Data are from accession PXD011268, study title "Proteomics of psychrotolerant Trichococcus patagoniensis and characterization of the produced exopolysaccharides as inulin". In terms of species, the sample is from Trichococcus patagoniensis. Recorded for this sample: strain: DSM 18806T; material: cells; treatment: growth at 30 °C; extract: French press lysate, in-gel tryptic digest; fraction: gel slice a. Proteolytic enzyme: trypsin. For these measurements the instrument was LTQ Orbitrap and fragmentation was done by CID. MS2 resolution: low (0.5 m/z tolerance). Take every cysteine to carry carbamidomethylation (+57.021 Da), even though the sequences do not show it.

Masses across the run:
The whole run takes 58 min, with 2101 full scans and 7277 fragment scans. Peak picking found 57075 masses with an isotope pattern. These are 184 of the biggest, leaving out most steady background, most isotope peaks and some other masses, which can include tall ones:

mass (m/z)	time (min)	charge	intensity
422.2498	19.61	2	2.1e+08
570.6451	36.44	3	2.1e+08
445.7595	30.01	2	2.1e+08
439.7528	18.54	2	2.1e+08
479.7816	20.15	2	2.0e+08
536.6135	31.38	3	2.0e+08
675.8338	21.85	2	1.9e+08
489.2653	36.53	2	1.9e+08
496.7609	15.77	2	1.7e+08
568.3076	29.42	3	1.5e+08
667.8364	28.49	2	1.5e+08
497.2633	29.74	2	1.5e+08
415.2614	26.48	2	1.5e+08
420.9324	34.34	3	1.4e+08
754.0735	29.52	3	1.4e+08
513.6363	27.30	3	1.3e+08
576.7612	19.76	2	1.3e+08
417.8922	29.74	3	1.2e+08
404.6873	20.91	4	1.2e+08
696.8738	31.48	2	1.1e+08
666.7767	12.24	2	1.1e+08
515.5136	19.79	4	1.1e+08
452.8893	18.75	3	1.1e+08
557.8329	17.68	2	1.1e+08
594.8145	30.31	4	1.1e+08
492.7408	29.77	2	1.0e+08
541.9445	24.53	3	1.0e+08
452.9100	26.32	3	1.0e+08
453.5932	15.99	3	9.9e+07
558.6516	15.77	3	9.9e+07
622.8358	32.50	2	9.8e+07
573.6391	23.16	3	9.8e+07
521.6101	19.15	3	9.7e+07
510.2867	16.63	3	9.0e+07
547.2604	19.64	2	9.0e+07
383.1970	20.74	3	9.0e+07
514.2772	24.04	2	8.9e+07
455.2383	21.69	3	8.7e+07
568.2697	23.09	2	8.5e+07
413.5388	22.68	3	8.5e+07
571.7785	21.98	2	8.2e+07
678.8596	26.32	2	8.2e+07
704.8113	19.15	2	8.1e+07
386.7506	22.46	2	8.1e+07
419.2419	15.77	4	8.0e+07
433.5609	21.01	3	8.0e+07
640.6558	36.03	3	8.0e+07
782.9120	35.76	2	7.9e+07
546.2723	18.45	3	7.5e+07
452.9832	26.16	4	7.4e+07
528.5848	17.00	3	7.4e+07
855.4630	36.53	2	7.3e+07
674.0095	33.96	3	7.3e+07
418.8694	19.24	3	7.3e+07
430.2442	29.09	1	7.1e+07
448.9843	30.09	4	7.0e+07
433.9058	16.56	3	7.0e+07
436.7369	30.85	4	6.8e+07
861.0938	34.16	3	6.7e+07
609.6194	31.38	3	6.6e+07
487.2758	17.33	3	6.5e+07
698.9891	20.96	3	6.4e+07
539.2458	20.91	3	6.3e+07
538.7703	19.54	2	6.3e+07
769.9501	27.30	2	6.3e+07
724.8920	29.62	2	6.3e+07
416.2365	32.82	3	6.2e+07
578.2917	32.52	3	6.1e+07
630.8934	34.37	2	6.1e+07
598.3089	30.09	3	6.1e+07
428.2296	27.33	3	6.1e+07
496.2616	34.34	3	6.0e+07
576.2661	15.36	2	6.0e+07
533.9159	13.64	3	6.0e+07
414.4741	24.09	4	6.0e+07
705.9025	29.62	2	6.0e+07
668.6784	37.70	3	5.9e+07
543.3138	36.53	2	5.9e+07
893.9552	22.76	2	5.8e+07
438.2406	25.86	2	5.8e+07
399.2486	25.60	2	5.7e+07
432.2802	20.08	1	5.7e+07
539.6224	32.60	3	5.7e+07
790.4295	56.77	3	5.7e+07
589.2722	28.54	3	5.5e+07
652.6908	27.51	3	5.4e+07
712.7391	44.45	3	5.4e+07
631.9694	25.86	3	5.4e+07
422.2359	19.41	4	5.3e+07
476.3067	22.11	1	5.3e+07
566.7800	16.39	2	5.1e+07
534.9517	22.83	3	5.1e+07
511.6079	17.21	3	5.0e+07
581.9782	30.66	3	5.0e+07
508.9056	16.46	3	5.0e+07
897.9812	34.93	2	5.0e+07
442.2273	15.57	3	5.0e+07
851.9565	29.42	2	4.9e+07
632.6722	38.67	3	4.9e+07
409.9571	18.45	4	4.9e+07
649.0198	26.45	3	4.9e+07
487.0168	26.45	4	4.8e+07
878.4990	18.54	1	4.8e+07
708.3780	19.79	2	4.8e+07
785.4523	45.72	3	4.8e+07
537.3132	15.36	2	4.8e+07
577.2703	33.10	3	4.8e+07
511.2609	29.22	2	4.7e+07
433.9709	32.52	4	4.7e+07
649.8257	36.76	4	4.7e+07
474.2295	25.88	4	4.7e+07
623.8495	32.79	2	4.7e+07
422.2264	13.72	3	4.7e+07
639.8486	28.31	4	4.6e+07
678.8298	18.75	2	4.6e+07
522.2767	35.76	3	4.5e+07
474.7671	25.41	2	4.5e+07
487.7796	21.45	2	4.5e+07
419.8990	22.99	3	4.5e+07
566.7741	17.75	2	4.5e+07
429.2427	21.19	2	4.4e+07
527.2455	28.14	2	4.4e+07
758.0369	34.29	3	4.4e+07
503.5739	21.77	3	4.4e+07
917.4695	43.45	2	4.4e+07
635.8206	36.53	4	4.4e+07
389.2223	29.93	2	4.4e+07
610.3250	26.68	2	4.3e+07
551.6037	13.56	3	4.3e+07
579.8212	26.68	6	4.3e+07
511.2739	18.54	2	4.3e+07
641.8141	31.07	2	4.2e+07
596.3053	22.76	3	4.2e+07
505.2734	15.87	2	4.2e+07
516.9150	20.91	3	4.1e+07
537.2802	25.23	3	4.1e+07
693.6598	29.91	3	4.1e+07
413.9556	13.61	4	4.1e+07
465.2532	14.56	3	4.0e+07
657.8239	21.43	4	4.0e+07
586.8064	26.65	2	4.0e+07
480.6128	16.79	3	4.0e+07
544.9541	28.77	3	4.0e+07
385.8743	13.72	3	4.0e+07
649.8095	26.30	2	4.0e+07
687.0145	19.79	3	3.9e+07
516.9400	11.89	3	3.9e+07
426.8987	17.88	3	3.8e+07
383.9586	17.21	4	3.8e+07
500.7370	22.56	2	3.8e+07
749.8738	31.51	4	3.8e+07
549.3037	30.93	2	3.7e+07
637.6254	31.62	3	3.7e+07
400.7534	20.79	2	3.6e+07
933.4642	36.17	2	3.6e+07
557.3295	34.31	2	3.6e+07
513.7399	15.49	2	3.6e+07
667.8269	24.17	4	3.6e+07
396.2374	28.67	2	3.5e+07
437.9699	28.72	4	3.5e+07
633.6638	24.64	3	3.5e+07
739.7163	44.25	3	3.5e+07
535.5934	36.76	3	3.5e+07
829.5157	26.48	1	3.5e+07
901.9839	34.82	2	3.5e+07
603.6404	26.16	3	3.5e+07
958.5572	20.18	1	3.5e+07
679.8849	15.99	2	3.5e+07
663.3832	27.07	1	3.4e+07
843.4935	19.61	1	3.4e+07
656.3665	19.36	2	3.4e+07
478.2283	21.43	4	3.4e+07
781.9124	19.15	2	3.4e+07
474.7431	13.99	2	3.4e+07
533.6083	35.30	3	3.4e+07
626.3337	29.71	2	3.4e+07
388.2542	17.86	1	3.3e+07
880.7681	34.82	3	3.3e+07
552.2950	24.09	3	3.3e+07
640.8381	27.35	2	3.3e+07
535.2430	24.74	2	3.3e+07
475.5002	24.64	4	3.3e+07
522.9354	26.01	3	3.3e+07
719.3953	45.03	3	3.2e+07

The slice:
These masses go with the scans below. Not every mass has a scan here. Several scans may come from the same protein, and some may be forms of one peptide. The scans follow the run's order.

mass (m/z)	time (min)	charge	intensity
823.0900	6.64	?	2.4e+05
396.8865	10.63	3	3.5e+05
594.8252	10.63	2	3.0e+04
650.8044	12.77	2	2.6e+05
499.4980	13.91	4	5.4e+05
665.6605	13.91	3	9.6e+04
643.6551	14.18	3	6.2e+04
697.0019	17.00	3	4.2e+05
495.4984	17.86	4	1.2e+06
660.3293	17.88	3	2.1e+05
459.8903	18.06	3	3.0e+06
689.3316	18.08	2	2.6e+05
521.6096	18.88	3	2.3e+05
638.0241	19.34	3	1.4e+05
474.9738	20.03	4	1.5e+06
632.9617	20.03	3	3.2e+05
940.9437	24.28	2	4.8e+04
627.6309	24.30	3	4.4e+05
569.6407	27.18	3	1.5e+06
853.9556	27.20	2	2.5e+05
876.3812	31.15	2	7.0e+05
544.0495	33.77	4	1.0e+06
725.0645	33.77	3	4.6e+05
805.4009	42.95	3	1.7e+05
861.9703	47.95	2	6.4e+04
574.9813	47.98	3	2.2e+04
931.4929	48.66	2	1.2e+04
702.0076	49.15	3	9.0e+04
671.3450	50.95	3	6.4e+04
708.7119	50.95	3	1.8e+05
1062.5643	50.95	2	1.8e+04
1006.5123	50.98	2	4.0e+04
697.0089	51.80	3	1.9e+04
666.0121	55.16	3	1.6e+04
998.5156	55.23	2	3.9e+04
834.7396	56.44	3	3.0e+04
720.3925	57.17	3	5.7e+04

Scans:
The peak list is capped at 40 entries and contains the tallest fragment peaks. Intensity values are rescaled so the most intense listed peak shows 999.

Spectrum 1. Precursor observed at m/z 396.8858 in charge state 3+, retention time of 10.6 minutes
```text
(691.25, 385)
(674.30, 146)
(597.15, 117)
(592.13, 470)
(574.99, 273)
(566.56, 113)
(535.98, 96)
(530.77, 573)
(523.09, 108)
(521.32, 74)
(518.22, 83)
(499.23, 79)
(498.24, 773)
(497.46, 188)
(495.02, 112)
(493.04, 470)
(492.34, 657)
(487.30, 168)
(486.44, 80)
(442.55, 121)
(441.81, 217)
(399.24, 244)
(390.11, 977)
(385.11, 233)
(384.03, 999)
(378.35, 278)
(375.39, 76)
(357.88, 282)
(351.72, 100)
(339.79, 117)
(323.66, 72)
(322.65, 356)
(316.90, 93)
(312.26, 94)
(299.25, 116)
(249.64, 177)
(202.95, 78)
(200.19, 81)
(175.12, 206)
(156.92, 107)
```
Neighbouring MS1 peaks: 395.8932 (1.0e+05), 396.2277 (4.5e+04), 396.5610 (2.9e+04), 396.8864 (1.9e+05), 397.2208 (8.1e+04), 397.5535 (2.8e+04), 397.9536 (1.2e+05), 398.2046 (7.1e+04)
Ions assigned: y1 +R = 175.12, y2 +H = 312.26, y3 +S = 399.24, y4 +V = 498.24, y4^2 = 249.64, y5 +V = 597.15, y5^2 = 299.25, y10^2 = 530.77, b5 = 521.32, b6 +A = 592.13, b7 +V = 691.25, y9-H2O^2 = 486.44, b2 or y3^2 = 200.19, y4+i = 499.23
Best match: KAGYTAVVSHR (firm, 99%)

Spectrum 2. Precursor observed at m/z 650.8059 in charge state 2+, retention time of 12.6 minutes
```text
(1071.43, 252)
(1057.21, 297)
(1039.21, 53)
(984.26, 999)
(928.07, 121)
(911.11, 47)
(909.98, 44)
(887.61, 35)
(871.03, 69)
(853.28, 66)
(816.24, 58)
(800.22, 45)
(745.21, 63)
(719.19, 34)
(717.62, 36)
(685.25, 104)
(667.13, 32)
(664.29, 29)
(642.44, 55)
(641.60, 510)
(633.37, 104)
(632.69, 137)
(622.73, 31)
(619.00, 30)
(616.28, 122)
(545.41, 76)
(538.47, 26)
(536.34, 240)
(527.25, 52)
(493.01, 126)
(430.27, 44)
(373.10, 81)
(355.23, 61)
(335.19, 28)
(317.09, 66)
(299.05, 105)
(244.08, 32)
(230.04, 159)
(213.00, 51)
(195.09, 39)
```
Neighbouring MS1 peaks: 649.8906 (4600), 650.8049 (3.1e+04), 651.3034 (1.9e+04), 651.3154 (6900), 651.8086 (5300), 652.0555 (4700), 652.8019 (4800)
Ions assigned: y2 +PK = 244.08, y3 +E = 373.10, y4 +G = 430.27, y6 +SV = 616.28, y7 +E = 745.21, y8 +A = 816.24, y10 +PA = 984.26, y10^2 = 493.01, y11 +S = 1071.43, y11^2 = 536.34, b2 +ND = 230.04, b3 +S = 317.09, b7 = 685.25, b10 +SVG = 928.07, b11 +E = 1057.21, b2-NH3 = 213.00, b3-H2O = 299.05, b7-H2O = 667.13, b9-H2O = 853.28, b10-NH3 = 911.11, b11-H2O = 1039.21, parent-H2O^2 = 641.60
Best match: NDSPAAESVGEPK (firm, 99%)

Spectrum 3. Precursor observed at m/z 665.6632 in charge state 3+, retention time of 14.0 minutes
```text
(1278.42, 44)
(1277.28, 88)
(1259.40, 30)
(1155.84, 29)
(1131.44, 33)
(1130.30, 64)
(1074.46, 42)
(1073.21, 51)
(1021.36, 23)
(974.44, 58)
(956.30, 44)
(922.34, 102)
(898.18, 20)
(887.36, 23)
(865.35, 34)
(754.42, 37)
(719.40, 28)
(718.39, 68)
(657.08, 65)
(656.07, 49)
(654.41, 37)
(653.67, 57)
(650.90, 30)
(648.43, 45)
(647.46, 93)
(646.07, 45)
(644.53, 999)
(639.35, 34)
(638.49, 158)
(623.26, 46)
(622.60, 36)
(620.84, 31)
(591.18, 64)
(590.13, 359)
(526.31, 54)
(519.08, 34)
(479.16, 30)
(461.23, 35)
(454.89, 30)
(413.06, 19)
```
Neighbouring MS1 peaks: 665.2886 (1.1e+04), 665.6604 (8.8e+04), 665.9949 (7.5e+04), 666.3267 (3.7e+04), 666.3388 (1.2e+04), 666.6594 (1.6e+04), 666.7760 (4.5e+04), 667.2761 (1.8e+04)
Ions assigned: y5 = 590.13, y6 +K = 718.39, y7 +F = 865.35, y8 +G = 922.34, y9 +V = 1021.36, y14^2 = 754.42, b8 = 887.36, b9 +S = 974.44, b10 +V = 1073.21, b11 +G = 1130.30, b12 +F = 1277.28, b9-H2O = 956.30, y5+i = 591.18, y6+i = 719.40, b11+i = 1131.44, b12+i = 1278.42
Best match: ETTRPSNTSVGFKPNM[Oxidation]GR (good, 90%)

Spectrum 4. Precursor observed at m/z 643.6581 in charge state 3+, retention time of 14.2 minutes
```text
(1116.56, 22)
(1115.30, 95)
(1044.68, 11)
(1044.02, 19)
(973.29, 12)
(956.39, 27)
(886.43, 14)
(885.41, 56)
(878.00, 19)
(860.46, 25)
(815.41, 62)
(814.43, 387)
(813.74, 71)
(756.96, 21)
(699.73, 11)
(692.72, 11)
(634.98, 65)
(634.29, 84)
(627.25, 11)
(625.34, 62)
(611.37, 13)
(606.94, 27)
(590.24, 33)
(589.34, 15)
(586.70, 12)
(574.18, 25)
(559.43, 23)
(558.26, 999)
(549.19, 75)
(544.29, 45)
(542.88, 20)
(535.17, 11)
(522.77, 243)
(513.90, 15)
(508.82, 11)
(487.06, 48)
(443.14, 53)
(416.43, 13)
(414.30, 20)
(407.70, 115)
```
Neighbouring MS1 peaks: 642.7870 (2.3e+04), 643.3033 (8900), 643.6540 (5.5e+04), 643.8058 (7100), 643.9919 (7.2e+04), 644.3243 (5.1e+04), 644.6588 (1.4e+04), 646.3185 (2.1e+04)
Ions assigned: y7 = 814.43, y7^2 = 407.70, y8 +A = 885.41, y8^2 = 443.14, y9 +A = 956.39, y10^2 +Q = 542.88, b7 = 590.24, b12^2 = 522.77, b13^2 +A = 558.26, b14^2 +P = 606.94, b10-H2O^2 = 414.30, b13-H2O^2 = 549.19, y7+i = 815.41, y8+i = 886.43
Best match: AHAPAAAPSAQAAPN[Deamidated]GEIQR (good, 95%)

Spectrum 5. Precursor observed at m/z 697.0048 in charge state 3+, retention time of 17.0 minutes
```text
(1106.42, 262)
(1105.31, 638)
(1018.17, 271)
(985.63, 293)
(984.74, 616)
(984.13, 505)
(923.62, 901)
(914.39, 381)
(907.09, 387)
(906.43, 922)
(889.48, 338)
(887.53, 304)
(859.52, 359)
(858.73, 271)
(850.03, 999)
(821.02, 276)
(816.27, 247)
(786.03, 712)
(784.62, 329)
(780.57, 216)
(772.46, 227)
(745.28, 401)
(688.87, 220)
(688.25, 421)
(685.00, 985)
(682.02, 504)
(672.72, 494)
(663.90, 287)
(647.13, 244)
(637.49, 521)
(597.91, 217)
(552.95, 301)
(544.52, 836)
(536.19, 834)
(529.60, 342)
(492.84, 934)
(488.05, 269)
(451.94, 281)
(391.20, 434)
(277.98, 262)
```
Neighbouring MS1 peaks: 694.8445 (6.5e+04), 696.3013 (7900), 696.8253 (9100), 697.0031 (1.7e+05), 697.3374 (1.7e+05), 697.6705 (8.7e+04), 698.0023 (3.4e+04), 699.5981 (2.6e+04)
Against scan 2, this peptide measures about 788.40 Da heavier. The peaks in common include scan 2's y7, y8, y10, y10^2 and y11^2.
Ions assigned: y7 = 745.28, y8 +A = 816.27, y9 +A = 887.53, y10 +P = 984.74, y10^2 = 492.84, y11^2 +S = 536.19, y15^2 = 786.03, y16^2 +Q = 850.03, y17^2 +I = 906.43, b2 +NY = 277.98, b3 +I = 391.20, b11^2 = 637.49, b12^2 +A = 672.72, b16^2 = 858.73, b17^2 +E = 923.62, b12-H2O^2 = 663.90, y10+i = 985.63
Best match: NYIQNRNDSPAAESVGEPK (firm, 99%)

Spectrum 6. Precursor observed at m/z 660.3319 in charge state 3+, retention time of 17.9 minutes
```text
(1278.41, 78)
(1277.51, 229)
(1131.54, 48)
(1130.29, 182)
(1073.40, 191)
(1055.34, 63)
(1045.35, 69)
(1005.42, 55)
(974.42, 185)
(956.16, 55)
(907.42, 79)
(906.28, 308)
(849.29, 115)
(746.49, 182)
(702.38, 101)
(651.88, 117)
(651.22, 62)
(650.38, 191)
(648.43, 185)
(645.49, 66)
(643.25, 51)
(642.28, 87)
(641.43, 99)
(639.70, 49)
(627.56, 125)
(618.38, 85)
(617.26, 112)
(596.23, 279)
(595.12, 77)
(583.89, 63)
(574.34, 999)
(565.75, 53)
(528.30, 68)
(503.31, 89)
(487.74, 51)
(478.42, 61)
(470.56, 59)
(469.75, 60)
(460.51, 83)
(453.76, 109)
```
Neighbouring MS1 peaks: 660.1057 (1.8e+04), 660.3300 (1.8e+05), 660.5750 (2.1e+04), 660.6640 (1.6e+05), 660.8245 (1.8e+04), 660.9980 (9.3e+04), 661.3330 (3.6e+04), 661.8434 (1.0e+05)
Compared with scan 3, this peptide measures about 15.99 Da lighter. Recurring here: that scan's b9, b10, b11 and b12. Moved by the same mass: that scan's y5 to 574.34, y6 to 702.38, y7 to 849.29, y8 to 906.28, y9 to 1005.42.
Ions assigned: y5 = 574.34, y6 +K = 702.38, y7 +F = 849.29, y8 +G = 906.28, y8^2 = 453.76, y9 +V = 1005.42, y9^2 = 503.31, y14^2 = 746.49, y17^3 +TTR = 617.26, b9 = 974.42, b9^2 = 487.74, b10 +V = 1073.40, b11 +G = 1130.29, b11^2 = 565.75, b12 +F = 1277.51, b10-H2O = 1055.34, b10-H2O^2 = 528.30, y8+i = 907.42, b12+i = 1278.41
Best match: ETTRPSNTSVGFKPNMGR (good, 90%)

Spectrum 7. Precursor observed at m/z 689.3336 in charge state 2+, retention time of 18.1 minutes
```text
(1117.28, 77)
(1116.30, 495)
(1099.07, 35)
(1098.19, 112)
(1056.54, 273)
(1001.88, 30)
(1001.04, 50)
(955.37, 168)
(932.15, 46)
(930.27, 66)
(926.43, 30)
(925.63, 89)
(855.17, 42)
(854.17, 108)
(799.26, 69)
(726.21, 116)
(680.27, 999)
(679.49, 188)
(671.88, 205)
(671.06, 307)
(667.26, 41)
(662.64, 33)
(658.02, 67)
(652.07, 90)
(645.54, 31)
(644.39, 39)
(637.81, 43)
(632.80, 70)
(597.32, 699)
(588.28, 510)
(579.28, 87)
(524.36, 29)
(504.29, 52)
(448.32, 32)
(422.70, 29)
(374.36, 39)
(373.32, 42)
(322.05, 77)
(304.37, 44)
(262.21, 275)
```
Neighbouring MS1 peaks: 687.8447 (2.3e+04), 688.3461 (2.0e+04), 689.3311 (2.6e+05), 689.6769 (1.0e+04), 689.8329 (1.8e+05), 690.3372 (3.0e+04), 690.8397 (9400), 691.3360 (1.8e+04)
Ions assigned: y2 +SR = 262.21, y4 +AD = 448.32, y5 +M = 579.28, y6 +F = 726.21, y7 +Q = 854.17, y8 +T = 955.37, y9 +T = 1056.54, y10^2 +H = 597.32, y11^2 +A = 632.80, b3 +LAH = 322.05, b5 +TT = 524.36, b6 +Q = 652.07, b7 +F = 799.26, b8 +M = 930.27, b10 +AD = 1116.30, y10-H2O^2 = 588.28, b10-H2O = 1098.19, parent-H2O^2 = 680.27, y7+i = 855.17, b10-H2O+i = 1099.07, b10+i = 1117.28
Best match: LAHTTQFMADSR (firm, 99%)

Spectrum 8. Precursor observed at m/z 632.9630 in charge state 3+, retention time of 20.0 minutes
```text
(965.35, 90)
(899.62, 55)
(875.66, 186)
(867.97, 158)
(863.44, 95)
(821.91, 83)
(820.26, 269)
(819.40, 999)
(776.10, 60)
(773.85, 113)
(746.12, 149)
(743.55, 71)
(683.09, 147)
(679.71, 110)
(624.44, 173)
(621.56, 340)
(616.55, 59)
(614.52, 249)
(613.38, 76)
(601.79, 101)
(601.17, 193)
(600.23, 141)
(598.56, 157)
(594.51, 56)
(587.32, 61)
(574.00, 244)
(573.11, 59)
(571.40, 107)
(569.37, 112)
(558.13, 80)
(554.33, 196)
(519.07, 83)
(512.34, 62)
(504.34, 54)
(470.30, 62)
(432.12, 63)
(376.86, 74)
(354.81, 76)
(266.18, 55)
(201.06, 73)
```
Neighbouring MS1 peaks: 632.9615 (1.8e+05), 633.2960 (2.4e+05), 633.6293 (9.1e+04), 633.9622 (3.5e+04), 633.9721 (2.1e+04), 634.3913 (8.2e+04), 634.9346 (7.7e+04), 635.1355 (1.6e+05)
Ions assigned: y11^2 = 683.09, y13^2 +GE = 776.10, y14^2 +S = 819.40, y15^2 +C = 899.62, y15^3 or y10-H2O^2 = 600.23
Best match: VCSGEFKPGM[Oxidation]DVYVHR (good, 90%)

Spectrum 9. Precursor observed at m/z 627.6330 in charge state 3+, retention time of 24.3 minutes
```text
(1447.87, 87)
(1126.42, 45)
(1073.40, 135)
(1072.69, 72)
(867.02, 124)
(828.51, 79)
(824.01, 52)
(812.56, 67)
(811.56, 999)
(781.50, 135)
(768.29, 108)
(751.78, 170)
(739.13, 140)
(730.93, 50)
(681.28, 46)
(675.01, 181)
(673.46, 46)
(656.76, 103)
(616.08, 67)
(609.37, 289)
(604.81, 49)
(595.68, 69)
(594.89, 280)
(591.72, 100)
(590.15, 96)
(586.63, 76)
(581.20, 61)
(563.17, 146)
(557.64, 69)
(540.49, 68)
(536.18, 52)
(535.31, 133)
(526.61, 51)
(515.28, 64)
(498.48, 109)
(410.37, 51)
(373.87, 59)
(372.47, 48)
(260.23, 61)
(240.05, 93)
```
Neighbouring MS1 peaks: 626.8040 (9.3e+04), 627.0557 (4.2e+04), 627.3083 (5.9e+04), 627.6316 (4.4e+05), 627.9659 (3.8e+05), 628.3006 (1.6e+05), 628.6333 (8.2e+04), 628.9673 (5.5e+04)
Relative to scan 8, the neutral mass is about 15.99 Da lighter. Moved by the same mass, divided by the ion's charge: scan 8's y11^2 to 675.01, y13^2 to 768.29, y14^2 to 811.56.
Ions assigned: y5 = 673.46, y9 = 1073.40, y11^2 +FK = 675.01, y12^2 +E = 739.13, y13^2 +G = 768.29, y14^2 +S = 811.56, y15^3 +C = 594.89, b2 +VC = 260.23, b11^2 = 604.81, y14-H2O^3 = 535.31, b5-H2O = 515.28
Best match: VCSGEFKPGMDVYVHR (good, 90%)

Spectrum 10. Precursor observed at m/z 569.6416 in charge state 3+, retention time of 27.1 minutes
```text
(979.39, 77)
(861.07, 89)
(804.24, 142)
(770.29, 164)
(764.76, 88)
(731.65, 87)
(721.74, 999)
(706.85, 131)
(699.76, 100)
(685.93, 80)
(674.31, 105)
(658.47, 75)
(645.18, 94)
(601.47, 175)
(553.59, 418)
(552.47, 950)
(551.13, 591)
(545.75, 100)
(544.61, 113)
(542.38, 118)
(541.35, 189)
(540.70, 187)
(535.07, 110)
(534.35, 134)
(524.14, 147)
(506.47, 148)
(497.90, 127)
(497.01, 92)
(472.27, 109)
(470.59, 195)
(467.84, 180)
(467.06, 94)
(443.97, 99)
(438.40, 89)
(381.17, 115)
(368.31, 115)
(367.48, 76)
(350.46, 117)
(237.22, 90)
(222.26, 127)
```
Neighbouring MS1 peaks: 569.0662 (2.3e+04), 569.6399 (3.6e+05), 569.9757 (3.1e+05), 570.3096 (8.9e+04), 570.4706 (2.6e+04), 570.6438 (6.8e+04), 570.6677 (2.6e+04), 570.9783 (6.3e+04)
Ions assigned: y13^2 = 721.74, b13^2 = 731.65, y11^2 or b5-H2O = 601.47
Best match: TYQILGEATKQDLAR (good, 90%)

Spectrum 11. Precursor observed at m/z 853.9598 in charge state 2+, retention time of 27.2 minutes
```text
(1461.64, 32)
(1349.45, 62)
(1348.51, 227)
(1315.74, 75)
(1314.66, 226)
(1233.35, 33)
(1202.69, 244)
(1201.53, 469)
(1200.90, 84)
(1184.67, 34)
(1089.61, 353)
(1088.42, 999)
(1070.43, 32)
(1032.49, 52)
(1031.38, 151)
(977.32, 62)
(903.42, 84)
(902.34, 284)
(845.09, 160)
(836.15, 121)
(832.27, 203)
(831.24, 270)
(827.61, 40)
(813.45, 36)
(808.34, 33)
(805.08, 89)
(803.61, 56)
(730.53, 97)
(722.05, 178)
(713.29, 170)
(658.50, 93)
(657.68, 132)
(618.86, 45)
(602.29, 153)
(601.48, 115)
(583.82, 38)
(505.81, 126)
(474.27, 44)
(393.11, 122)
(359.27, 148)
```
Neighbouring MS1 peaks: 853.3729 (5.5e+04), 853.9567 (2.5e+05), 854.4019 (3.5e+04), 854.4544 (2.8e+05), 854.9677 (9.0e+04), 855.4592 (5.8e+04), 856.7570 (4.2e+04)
Ions assigned: y3 +LAR = 359.27, y4 +D = 474.27, y6 +KQ = 730.53, y7 +T = 831.24, y8 +A = 902.34, y9 +E = 1031.38, y10 +G = 1088.42, y11 +L = 1201.53, y11^2 = 601.48, y12 +I = 1314.66, y12^2 = 657.68, y13^2 +Q = 722.05, y14^2 +Y = 803.61, b3 +TYQ = 393.11, b7 = 805.08, b9 +AT = 977.32, b11 +KQ = 1233.35, b12 +D = 1348.51, b13 +L = 1461.64, y6-NH3 = 713.29, y7-H2O = 813.45, y10-H2O = 1070.43, y11-NH3 = 1184.67, y5 or b5-NH3 = 602.29, parent-H2O^2 = 845.09, y8+i = 903.42, y9+i = 1032.49, y10+i = 1089.61, y11+i = 1202.69, y12+i = 1315.74, b12+i = 1349.45
Best match: TYQILGEATKQDLAR (firm, 99%)

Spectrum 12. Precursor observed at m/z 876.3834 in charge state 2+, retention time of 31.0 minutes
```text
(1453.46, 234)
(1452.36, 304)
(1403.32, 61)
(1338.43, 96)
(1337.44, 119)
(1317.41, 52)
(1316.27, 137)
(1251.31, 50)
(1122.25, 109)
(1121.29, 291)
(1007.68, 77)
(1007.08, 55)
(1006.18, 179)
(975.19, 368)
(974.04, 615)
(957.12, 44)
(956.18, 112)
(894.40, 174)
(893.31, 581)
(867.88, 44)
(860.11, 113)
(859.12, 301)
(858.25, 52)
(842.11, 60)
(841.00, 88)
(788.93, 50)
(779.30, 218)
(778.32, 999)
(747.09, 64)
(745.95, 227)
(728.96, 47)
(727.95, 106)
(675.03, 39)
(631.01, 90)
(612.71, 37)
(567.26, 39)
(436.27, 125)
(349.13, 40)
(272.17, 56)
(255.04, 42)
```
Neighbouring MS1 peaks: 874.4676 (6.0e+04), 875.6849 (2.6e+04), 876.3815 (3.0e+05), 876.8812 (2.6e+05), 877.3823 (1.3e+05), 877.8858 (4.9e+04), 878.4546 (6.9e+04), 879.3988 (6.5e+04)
Ions assigned: y3 +SSR = 349.13, y7 = 778.32, y8 +D = 893.31, y9 +L = 1006.18, y10 +D = 1121.29, y12 +SE = 1337.44, y13 +D = 1452.36, b5 = 631.01, b6 +D = 745.95, b7 +L = 859.12, b8 +D = 974.04, b11 +PNM = 1316.27, b12 +S = 1403.32, b6-H2O = 727.95, b7-H2O = 841.00, b8-H2O = 956.18, b6-H2O+i = 728.96, b6+i = 747.09, y7+i = 779.30, b7-H2O+i = 842.11, b7+i = 860.11, y8+i = 894.40, b8-H2O+i = 957.12, b8+i = 975.19, y9+i = 1007.08, y10+i = 1122.25, b11+i = 1317.41, y12+i = 1338.43, y13+i = 1453.46
Best match: WIDSEDLDPNMSSSR (firm, 99%)

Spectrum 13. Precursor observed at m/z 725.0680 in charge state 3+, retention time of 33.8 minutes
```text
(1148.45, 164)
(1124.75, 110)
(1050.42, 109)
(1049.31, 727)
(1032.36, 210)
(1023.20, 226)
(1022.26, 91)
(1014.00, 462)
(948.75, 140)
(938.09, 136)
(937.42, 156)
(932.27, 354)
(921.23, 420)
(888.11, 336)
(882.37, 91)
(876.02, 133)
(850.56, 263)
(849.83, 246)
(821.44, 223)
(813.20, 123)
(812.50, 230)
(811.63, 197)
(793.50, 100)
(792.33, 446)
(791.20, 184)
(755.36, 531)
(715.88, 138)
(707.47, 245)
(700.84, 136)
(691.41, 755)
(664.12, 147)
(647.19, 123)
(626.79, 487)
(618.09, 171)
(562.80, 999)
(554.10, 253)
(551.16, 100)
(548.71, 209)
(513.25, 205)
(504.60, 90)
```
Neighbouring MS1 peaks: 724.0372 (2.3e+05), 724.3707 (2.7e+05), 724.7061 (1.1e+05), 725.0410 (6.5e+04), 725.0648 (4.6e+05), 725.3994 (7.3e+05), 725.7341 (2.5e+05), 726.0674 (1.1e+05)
Ions assigned: y4 = 551.16, y5 +I = 664.12, y7 +GA = 792.33, y8 +E = 921.23, y9 +Q = 1049.31, y10 +V = 1148.45, b9^2 = 513.25, b10^2 +V = 562.80, b11^2 +Q = 626.79, b12^2 +E = 691.41, b14^2 +GA = 755.36, b15^2 +I = 811.63, b16^2 +Q = 876.02, b17^2 +L = 932.27, b18^2 +Y = 1014.00, y5-NH3 or y17^3 = 647.19, y7+i = 793.50, y9+i = 1050.42
Best match: SFHKGVQQLVQEGAIQLYK (firm, 99%)

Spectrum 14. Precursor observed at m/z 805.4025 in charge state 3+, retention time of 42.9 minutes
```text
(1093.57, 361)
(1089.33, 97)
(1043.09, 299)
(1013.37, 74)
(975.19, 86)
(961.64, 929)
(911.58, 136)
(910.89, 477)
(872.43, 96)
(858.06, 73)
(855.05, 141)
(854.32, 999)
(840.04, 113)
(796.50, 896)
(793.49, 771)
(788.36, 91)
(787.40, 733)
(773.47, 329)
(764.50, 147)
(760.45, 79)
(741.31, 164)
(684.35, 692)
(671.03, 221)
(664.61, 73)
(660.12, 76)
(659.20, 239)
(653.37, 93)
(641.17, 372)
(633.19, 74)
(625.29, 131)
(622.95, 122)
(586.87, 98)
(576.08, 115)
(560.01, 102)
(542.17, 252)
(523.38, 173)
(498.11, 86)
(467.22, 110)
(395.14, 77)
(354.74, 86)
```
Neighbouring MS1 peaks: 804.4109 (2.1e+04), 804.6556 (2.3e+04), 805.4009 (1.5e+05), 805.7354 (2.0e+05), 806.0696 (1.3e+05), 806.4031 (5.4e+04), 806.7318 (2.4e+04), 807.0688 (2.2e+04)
Ions assigned: y9^2 = 523.38, y11^2 +FG = 625.29, y16^2 = 854.32, y17^2 +L = 910.89, y18^2 +T = 961.64, y19^2 +Y = 1043.09, y20^2 +T = 1093.57, b15-H2O^2 = 773.47
Best match: EVTYTLSNSLGFGGHNAVLCFK (good, 90%)

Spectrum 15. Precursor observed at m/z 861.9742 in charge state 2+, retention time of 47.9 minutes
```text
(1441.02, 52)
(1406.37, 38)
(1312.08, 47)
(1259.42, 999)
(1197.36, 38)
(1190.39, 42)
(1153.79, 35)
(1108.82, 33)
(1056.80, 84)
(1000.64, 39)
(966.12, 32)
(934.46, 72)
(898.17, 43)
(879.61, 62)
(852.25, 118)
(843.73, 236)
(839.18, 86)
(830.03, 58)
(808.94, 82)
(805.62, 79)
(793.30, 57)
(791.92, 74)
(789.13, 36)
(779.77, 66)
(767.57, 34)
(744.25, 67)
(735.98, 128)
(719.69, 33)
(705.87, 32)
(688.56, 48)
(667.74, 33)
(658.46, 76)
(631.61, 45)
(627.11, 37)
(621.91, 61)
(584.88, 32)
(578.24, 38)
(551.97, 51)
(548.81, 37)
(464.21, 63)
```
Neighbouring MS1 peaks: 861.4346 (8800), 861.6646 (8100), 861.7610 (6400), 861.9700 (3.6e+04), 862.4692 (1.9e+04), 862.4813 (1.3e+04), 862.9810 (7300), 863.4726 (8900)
Ions assigned: y6 = 658.46, y11 = 1259.42, b4 = 464.21, y13-H2O^2 = 735.98
Best match: FSTQPDIYLEVLAVK (good, 90%)

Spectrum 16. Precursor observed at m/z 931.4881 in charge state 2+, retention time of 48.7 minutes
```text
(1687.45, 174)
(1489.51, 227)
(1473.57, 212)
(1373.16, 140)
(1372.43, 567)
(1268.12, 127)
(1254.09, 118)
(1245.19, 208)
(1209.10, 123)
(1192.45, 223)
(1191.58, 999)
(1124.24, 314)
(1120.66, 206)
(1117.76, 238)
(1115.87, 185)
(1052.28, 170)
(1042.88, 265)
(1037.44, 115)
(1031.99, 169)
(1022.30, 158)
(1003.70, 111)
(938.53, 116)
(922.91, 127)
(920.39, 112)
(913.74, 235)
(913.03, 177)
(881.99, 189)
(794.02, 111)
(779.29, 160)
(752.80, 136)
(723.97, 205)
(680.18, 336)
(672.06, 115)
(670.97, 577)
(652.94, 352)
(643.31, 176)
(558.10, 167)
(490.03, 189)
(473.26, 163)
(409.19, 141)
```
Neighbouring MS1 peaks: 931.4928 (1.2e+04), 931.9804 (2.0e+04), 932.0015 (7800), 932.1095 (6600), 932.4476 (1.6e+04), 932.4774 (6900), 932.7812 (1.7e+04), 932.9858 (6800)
Ions assigned: none
Best match: none found

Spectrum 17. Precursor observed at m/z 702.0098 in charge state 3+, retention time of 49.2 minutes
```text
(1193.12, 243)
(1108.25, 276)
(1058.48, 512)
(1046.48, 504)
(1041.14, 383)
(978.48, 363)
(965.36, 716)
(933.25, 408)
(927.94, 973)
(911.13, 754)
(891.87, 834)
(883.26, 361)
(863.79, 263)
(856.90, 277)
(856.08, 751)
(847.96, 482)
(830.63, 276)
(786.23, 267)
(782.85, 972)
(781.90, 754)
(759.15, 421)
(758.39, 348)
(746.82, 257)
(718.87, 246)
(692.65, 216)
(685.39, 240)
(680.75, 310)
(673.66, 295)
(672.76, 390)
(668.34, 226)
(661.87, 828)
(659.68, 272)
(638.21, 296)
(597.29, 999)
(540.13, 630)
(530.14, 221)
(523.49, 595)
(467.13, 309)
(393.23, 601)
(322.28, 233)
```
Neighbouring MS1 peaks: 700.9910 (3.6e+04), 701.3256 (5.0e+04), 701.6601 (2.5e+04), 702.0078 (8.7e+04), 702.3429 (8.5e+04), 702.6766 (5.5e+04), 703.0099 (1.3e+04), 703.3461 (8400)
Ions assigned: y2 +M[Oxidation]R = 322.28, y3 +A = 393.23, y4 +F = 540.13, y5 +Q = 668.34, y7 +EN = 911.13, y8 +F = 1058.48, y8^2 = 530.14, y10^2 +FL = 659.68, b7 = 786.23, b8 +F = 933.25, b8^2 = 467.13, b9 +L = 1046.48, b10^2 +F = 597.29, b11^2 +E = 661.87, b12^2 +N = 718.87, b13^2 +Q = 782.85, b14^2 +F = 856.08, b15^2 +A = 891.87, b16^2 +M[Oxidation] = 965.36
Best match: DRFGNPVFLFENQFAM[Oxidation]R (firm, 99%)

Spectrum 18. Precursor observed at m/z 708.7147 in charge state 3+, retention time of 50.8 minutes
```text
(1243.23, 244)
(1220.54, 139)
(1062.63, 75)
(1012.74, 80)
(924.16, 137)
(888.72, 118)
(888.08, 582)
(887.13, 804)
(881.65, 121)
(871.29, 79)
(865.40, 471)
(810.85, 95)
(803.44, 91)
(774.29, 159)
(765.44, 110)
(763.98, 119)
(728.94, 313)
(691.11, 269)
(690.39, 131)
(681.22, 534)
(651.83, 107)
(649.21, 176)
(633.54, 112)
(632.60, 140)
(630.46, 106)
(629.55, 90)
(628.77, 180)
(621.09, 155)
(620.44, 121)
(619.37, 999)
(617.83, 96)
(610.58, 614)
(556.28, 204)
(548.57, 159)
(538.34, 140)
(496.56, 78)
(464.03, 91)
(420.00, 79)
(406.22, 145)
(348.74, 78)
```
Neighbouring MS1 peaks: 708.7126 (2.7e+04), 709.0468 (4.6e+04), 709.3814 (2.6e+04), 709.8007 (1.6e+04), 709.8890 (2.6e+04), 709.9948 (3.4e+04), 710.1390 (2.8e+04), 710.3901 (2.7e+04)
Ions assigned: y4 = 538.34, y7 +TPE = 865.40, y10^2 +PQF = 619.37, b7 = 774.29, b8 +L = 887.13, b11^2 +PQF = 630.46, b12^2 +T = 681.22, b16^2 = 924.16, y5-H2O = 649.21, y10-NH3 = 1220.54, b5-H2O = 556.28, b8+i = 888.08
Best match: KGLQFEALPQFTPELFMK (good, 90%)

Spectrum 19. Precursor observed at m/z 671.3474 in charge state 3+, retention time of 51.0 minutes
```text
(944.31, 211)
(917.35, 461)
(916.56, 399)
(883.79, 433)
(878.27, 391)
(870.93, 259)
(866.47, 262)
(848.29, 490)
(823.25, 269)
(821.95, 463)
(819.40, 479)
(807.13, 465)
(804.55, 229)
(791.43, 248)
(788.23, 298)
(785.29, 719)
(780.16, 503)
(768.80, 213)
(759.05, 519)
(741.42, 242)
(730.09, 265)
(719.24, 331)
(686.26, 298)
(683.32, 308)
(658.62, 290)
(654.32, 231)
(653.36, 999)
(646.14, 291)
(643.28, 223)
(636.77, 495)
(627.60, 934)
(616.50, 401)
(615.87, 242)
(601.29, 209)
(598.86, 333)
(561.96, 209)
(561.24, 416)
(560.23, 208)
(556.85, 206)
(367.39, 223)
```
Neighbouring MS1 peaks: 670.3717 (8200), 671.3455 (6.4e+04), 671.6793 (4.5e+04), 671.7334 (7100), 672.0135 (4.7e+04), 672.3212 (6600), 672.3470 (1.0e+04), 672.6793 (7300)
Ions assigned: y5 = 683.32, y6 +P = 780.16, y10^2 = 627.60, y12^2 +AL = 719.24, b6 = 646.14, b7 +L = 759.05, b11^2 = 616.50, b13^2 +PE = 730.09
Best match: GLQFEALPQFTPELFM[Oxidation]K (good, 90%)

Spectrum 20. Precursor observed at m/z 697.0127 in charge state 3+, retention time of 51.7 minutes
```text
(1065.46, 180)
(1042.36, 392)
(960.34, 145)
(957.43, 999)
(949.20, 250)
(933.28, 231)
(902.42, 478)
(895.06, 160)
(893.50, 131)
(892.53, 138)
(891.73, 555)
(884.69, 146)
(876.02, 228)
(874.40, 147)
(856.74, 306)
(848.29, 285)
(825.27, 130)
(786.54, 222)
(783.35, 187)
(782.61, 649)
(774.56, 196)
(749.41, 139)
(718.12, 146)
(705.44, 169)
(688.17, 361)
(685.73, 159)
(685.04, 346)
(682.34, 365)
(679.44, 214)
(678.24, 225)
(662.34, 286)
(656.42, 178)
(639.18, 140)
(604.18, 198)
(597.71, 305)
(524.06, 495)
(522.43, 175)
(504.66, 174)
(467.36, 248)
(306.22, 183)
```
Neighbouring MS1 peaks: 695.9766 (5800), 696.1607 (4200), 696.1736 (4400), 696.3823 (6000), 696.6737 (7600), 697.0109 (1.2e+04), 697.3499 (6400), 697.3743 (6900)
Ions assigned: y2 +MR = 306.22, y8 = 1042.36, b8 = 933.28, b8^2 = 467.36, b10^2 +LF = 597.71, b13^2 +ENQ = 782.61, b14^2 +F = 856.74, b15^2 +A = 891.73, b16^2 +M = 957.43, y4 or b9^2 = 524.06
Best match: DRFGNPVFLFENQFAMR picked at isotope +1 (good, 95%)

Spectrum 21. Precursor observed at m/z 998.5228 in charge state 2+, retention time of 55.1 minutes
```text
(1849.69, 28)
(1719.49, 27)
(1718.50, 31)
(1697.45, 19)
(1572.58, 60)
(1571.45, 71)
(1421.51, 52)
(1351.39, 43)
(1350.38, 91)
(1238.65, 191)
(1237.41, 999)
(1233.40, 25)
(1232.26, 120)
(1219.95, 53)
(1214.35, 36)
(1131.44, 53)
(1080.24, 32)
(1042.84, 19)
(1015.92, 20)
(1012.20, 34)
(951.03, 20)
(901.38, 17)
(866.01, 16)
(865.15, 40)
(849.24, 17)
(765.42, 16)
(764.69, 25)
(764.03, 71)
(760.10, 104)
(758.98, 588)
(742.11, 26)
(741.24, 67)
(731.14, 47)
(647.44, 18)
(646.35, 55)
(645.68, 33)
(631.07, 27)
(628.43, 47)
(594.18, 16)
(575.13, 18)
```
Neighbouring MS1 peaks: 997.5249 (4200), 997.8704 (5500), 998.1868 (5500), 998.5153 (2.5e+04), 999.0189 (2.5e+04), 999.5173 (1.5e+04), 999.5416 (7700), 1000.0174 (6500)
Ions assigned: y6 = 764.03, y7 +T = 865.15, y8 +F = 1012.20, y10 +PQ = 1237.41, y11 +L = 1350.38, y12 +A = 1421.51, b7 = 758.98, b10 +PQF = 1131.44, b11 +T = 1232.26, b14 +PEL = 1571.45, b15 +F = 1718.50, b16 +M = 1849.69, b7-H2O = 741.24, b11-H2O = 1214.35, a7 = 731.14, b7+i = 760.10, y7+i = 866.01, b11+i = 1233.40, y11+i = 1351.39, b14+i = 1572.58, b15+i = 1719.49
Best match: GLQFEALPQFTPELFMK (firm, 99%)

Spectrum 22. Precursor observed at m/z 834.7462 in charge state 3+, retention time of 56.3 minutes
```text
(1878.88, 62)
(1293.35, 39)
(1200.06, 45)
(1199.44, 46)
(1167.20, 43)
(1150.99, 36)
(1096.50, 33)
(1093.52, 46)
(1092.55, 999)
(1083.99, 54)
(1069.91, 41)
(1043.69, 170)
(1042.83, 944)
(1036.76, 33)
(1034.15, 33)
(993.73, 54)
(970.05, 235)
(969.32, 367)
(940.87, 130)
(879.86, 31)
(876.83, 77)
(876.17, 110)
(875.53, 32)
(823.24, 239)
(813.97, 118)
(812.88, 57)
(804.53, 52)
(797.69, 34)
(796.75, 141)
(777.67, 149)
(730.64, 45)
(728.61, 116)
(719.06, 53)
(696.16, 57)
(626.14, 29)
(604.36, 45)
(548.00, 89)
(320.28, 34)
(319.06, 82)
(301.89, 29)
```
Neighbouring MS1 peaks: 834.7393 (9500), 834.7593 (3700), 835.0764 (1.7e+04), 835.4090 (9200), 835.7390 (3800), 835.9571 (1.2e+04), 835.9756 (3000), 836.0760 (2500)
Ions assigned: y9 = 1096.50, y14^2 = 812.88, y16^2 +GA = 876.17, y17^2 +E = 940.87, y18^2 +G = 969.32, y19^2 +M[Oxidation] = 1042.83, y20^2 +V = 1092.55, y20^3 = 728.61, y21^3 +F = 777.67, y22^3 +G = 796.75, b3 +NGF = 319.06, b13 = 1293.35, y19-H2O^2 = 1034.15, b6-H2O = 604.36
Best match: NGFVM[Oxidation]GEGAGILMLENLDHALER (good, 90%)

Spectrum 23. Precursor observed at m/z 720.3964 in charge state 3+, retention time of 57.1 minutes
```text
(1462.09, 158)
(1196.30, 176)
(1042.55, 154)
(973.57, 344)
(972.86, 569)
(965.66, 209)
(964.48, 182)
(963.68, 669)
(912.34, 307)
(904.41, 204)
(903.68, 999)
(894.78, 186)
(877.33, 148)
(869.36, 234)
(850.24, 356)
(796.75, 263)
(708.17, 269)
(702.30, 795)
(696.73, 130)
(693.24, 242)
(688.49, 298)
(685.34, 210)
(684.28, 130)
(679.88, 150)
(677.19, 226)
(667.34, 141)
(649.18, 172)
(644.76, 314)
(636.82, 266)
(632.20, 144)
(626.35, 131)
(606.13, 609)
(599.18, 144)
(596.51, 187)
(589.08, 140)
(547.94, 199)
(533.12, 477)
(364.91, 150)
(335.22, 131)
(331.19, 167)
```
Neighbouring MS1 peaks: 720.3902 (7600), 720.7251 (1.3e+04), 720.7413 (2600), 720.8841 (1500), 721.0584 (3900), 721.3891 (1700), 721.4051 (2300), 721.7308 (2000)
Ions assigned: y3 +STK = 335.22, y6 +GTI = 606.13, y8 +ED = 850.24, y19^2 = 972.86, b9 = 869.36, b12 +ITL = 1196.30, b12^2 = 599.18, y12-H2O^2 = 636.82, y13-H2O^2 = 702.30, b11-H2O^2 = 533.12, b16-H2O^2 = 796.75, b18-H2O^2 = 903.68, y11^2 or y6-NH3 = 589.08, y9 or y19-H2O^2 = 963.68
Best match: LTPANLAGMITLIEDGTISTK (good, 90%)

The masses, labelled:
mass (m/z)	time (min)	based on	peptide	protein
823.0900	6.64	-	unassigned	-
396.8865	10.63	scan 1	KAGYTAVVSHR	eno
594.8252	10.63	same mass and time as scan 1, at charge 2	KAGYTAVVSHR	eno
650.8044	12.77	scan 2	NDSPAAESVGEPK	DNA-directed DNA polymerase (A0A2T5IFR8)
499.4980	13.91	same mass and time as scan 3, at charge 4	ETTRPSNTSVGFKPNM[Oxidation]GR	DNA-directed DNA polymerase (A0A2T5IFR8)
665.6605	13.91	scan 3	ETTRPSNTSVGFKPNM[Oxidation]GR	DNA-directed DNA polymerase (A0A2T5IFR8)
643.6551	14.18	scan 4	AHAPAAAPSAQAAPN[Deamidated]GEIQR	DNA-directed DNA polymerase (A0A2T5IFR8)
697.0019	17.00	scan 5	NYIQNRNDSPAAESVGEPK	DNA-directed DNA polymerase (A0A2T5IFR8)
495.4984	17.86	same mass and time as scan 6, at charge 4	ETTRPSNTSVGFKPNMGR	DNA-directed DNA polymerase (A0A2T5IFR8)
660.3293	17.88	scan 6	ETTRPSNTSVGFKPNMGR	DNA-directed DNA polymerase (A0A2T5IFR8)
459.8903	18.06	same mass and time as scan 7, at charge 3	LAHTTQFMADSR	prfC
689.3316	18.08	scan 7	LAHTTQFMADSR	prfC
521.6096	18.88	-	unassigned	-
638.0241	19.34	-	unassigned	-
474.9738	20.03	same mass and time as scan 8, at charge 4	VCSGEFKPGM[Oxidation]DVYVHR	prfC
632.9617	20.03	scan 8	VCSGEFKPGM[Oxidation]DVYVHR	prfC
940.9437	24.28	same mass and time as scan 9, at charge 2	VCSGEFKPGMDVYVHR	prfC
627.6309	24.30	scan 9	VCSGEFKPGMDVYVHR	prfC
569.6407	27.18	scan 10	TYQILGEATKQDLAR	DNA-directed DNA polymerase (A0A2T5IFR8)
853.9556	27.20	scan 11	TYQILGEATKQDLAR	DNA-directed DNA polymerase (A0A2T5IFR8)
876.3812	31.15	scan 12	WIDSEDLDPNMSSSR	prfC
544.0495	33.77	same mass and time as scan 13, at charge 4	SFHKGVQQLVQEGAIQLYK	prfC
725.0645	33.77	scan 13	SFHKGVQQLVQEGAIQLYK	prfC
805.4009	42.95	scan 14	EVTYTLSNSLGFGGHNAVLCFK	3-oxoacyl-[acyl-carrier-protein] synthase 2 (A0A2T5IKG9)
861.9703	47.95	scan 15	FSTQPDIYLEVLAVK	DNA-directed DNA polymerase (A0A2T5IFR8)
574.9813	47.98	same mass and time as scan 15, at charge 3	FSTQPDIYLEVLAVK	DNA-directed DNA polymerase (A0A2T5IFR8)
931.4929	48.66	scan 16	unassigned	-
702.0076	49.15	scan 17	DRFGNPVFLFENQFAM[Oxidation]R	prfC
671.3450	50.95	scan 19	GLQFEALPQFTPELFM[Oxidation]K	prfC
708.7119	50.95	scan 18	KGLQFEALPQFTPELFMK	prfC
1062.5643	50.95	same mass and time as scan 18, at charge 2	KGLQFEALPQFTPELFMK	prfC
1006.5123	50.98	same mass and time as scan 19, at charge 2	GLQFEALPQFTPELFM[Oxidation]K	prfC
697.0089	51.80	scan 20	DRFGNPVFLFENQFAMR picked at isotope +1	prfC
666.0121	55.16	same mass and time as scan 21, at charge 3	GLQFEALPQFTPELFMK	prfC
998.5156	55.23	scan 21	GLQFEALPQFTPELFMK	prfC
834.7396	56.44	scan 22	NGFVM[Oxidation]GEGAGILMLENLDHALER	3-oxoacyl-[acyl-carrier-protein] synthase 2 (A0A2T5IKG9)
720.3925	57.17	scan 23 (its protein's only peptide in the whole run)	LTPANLAGMITLIEDGTISTK	gatB (rests on one peptide)

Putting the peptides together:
- Scans 2, 3, 4, 5, 6, 10, 11 and 15: 6 peptides of DNA-directed DNA polymerase (C8U37_11627, A0A2T5IFR8). These scans cover residues 342-356, 362-381, 420-452 and 536-554 of its 647 residues.
- Scans 7, 8, 9, 12, 13, 17, 18, 19, 20 and 21: 7 peptides of Peptide chain release factor 3 (prfC, A0A2T5IQZ9). These scans cover residues 320-335, 342-353, 384-401, 412-430, 474-488 and 494-510 of its 525 residues.
- Scans 14 and 22: 2 peptides of 3-oxoacyl-[acyl-carrier-protein] synthase 2 (C8U37_10974, A0A2T5IKG9). These scans cover residues 225-247 and 386-407 of its 411 residues.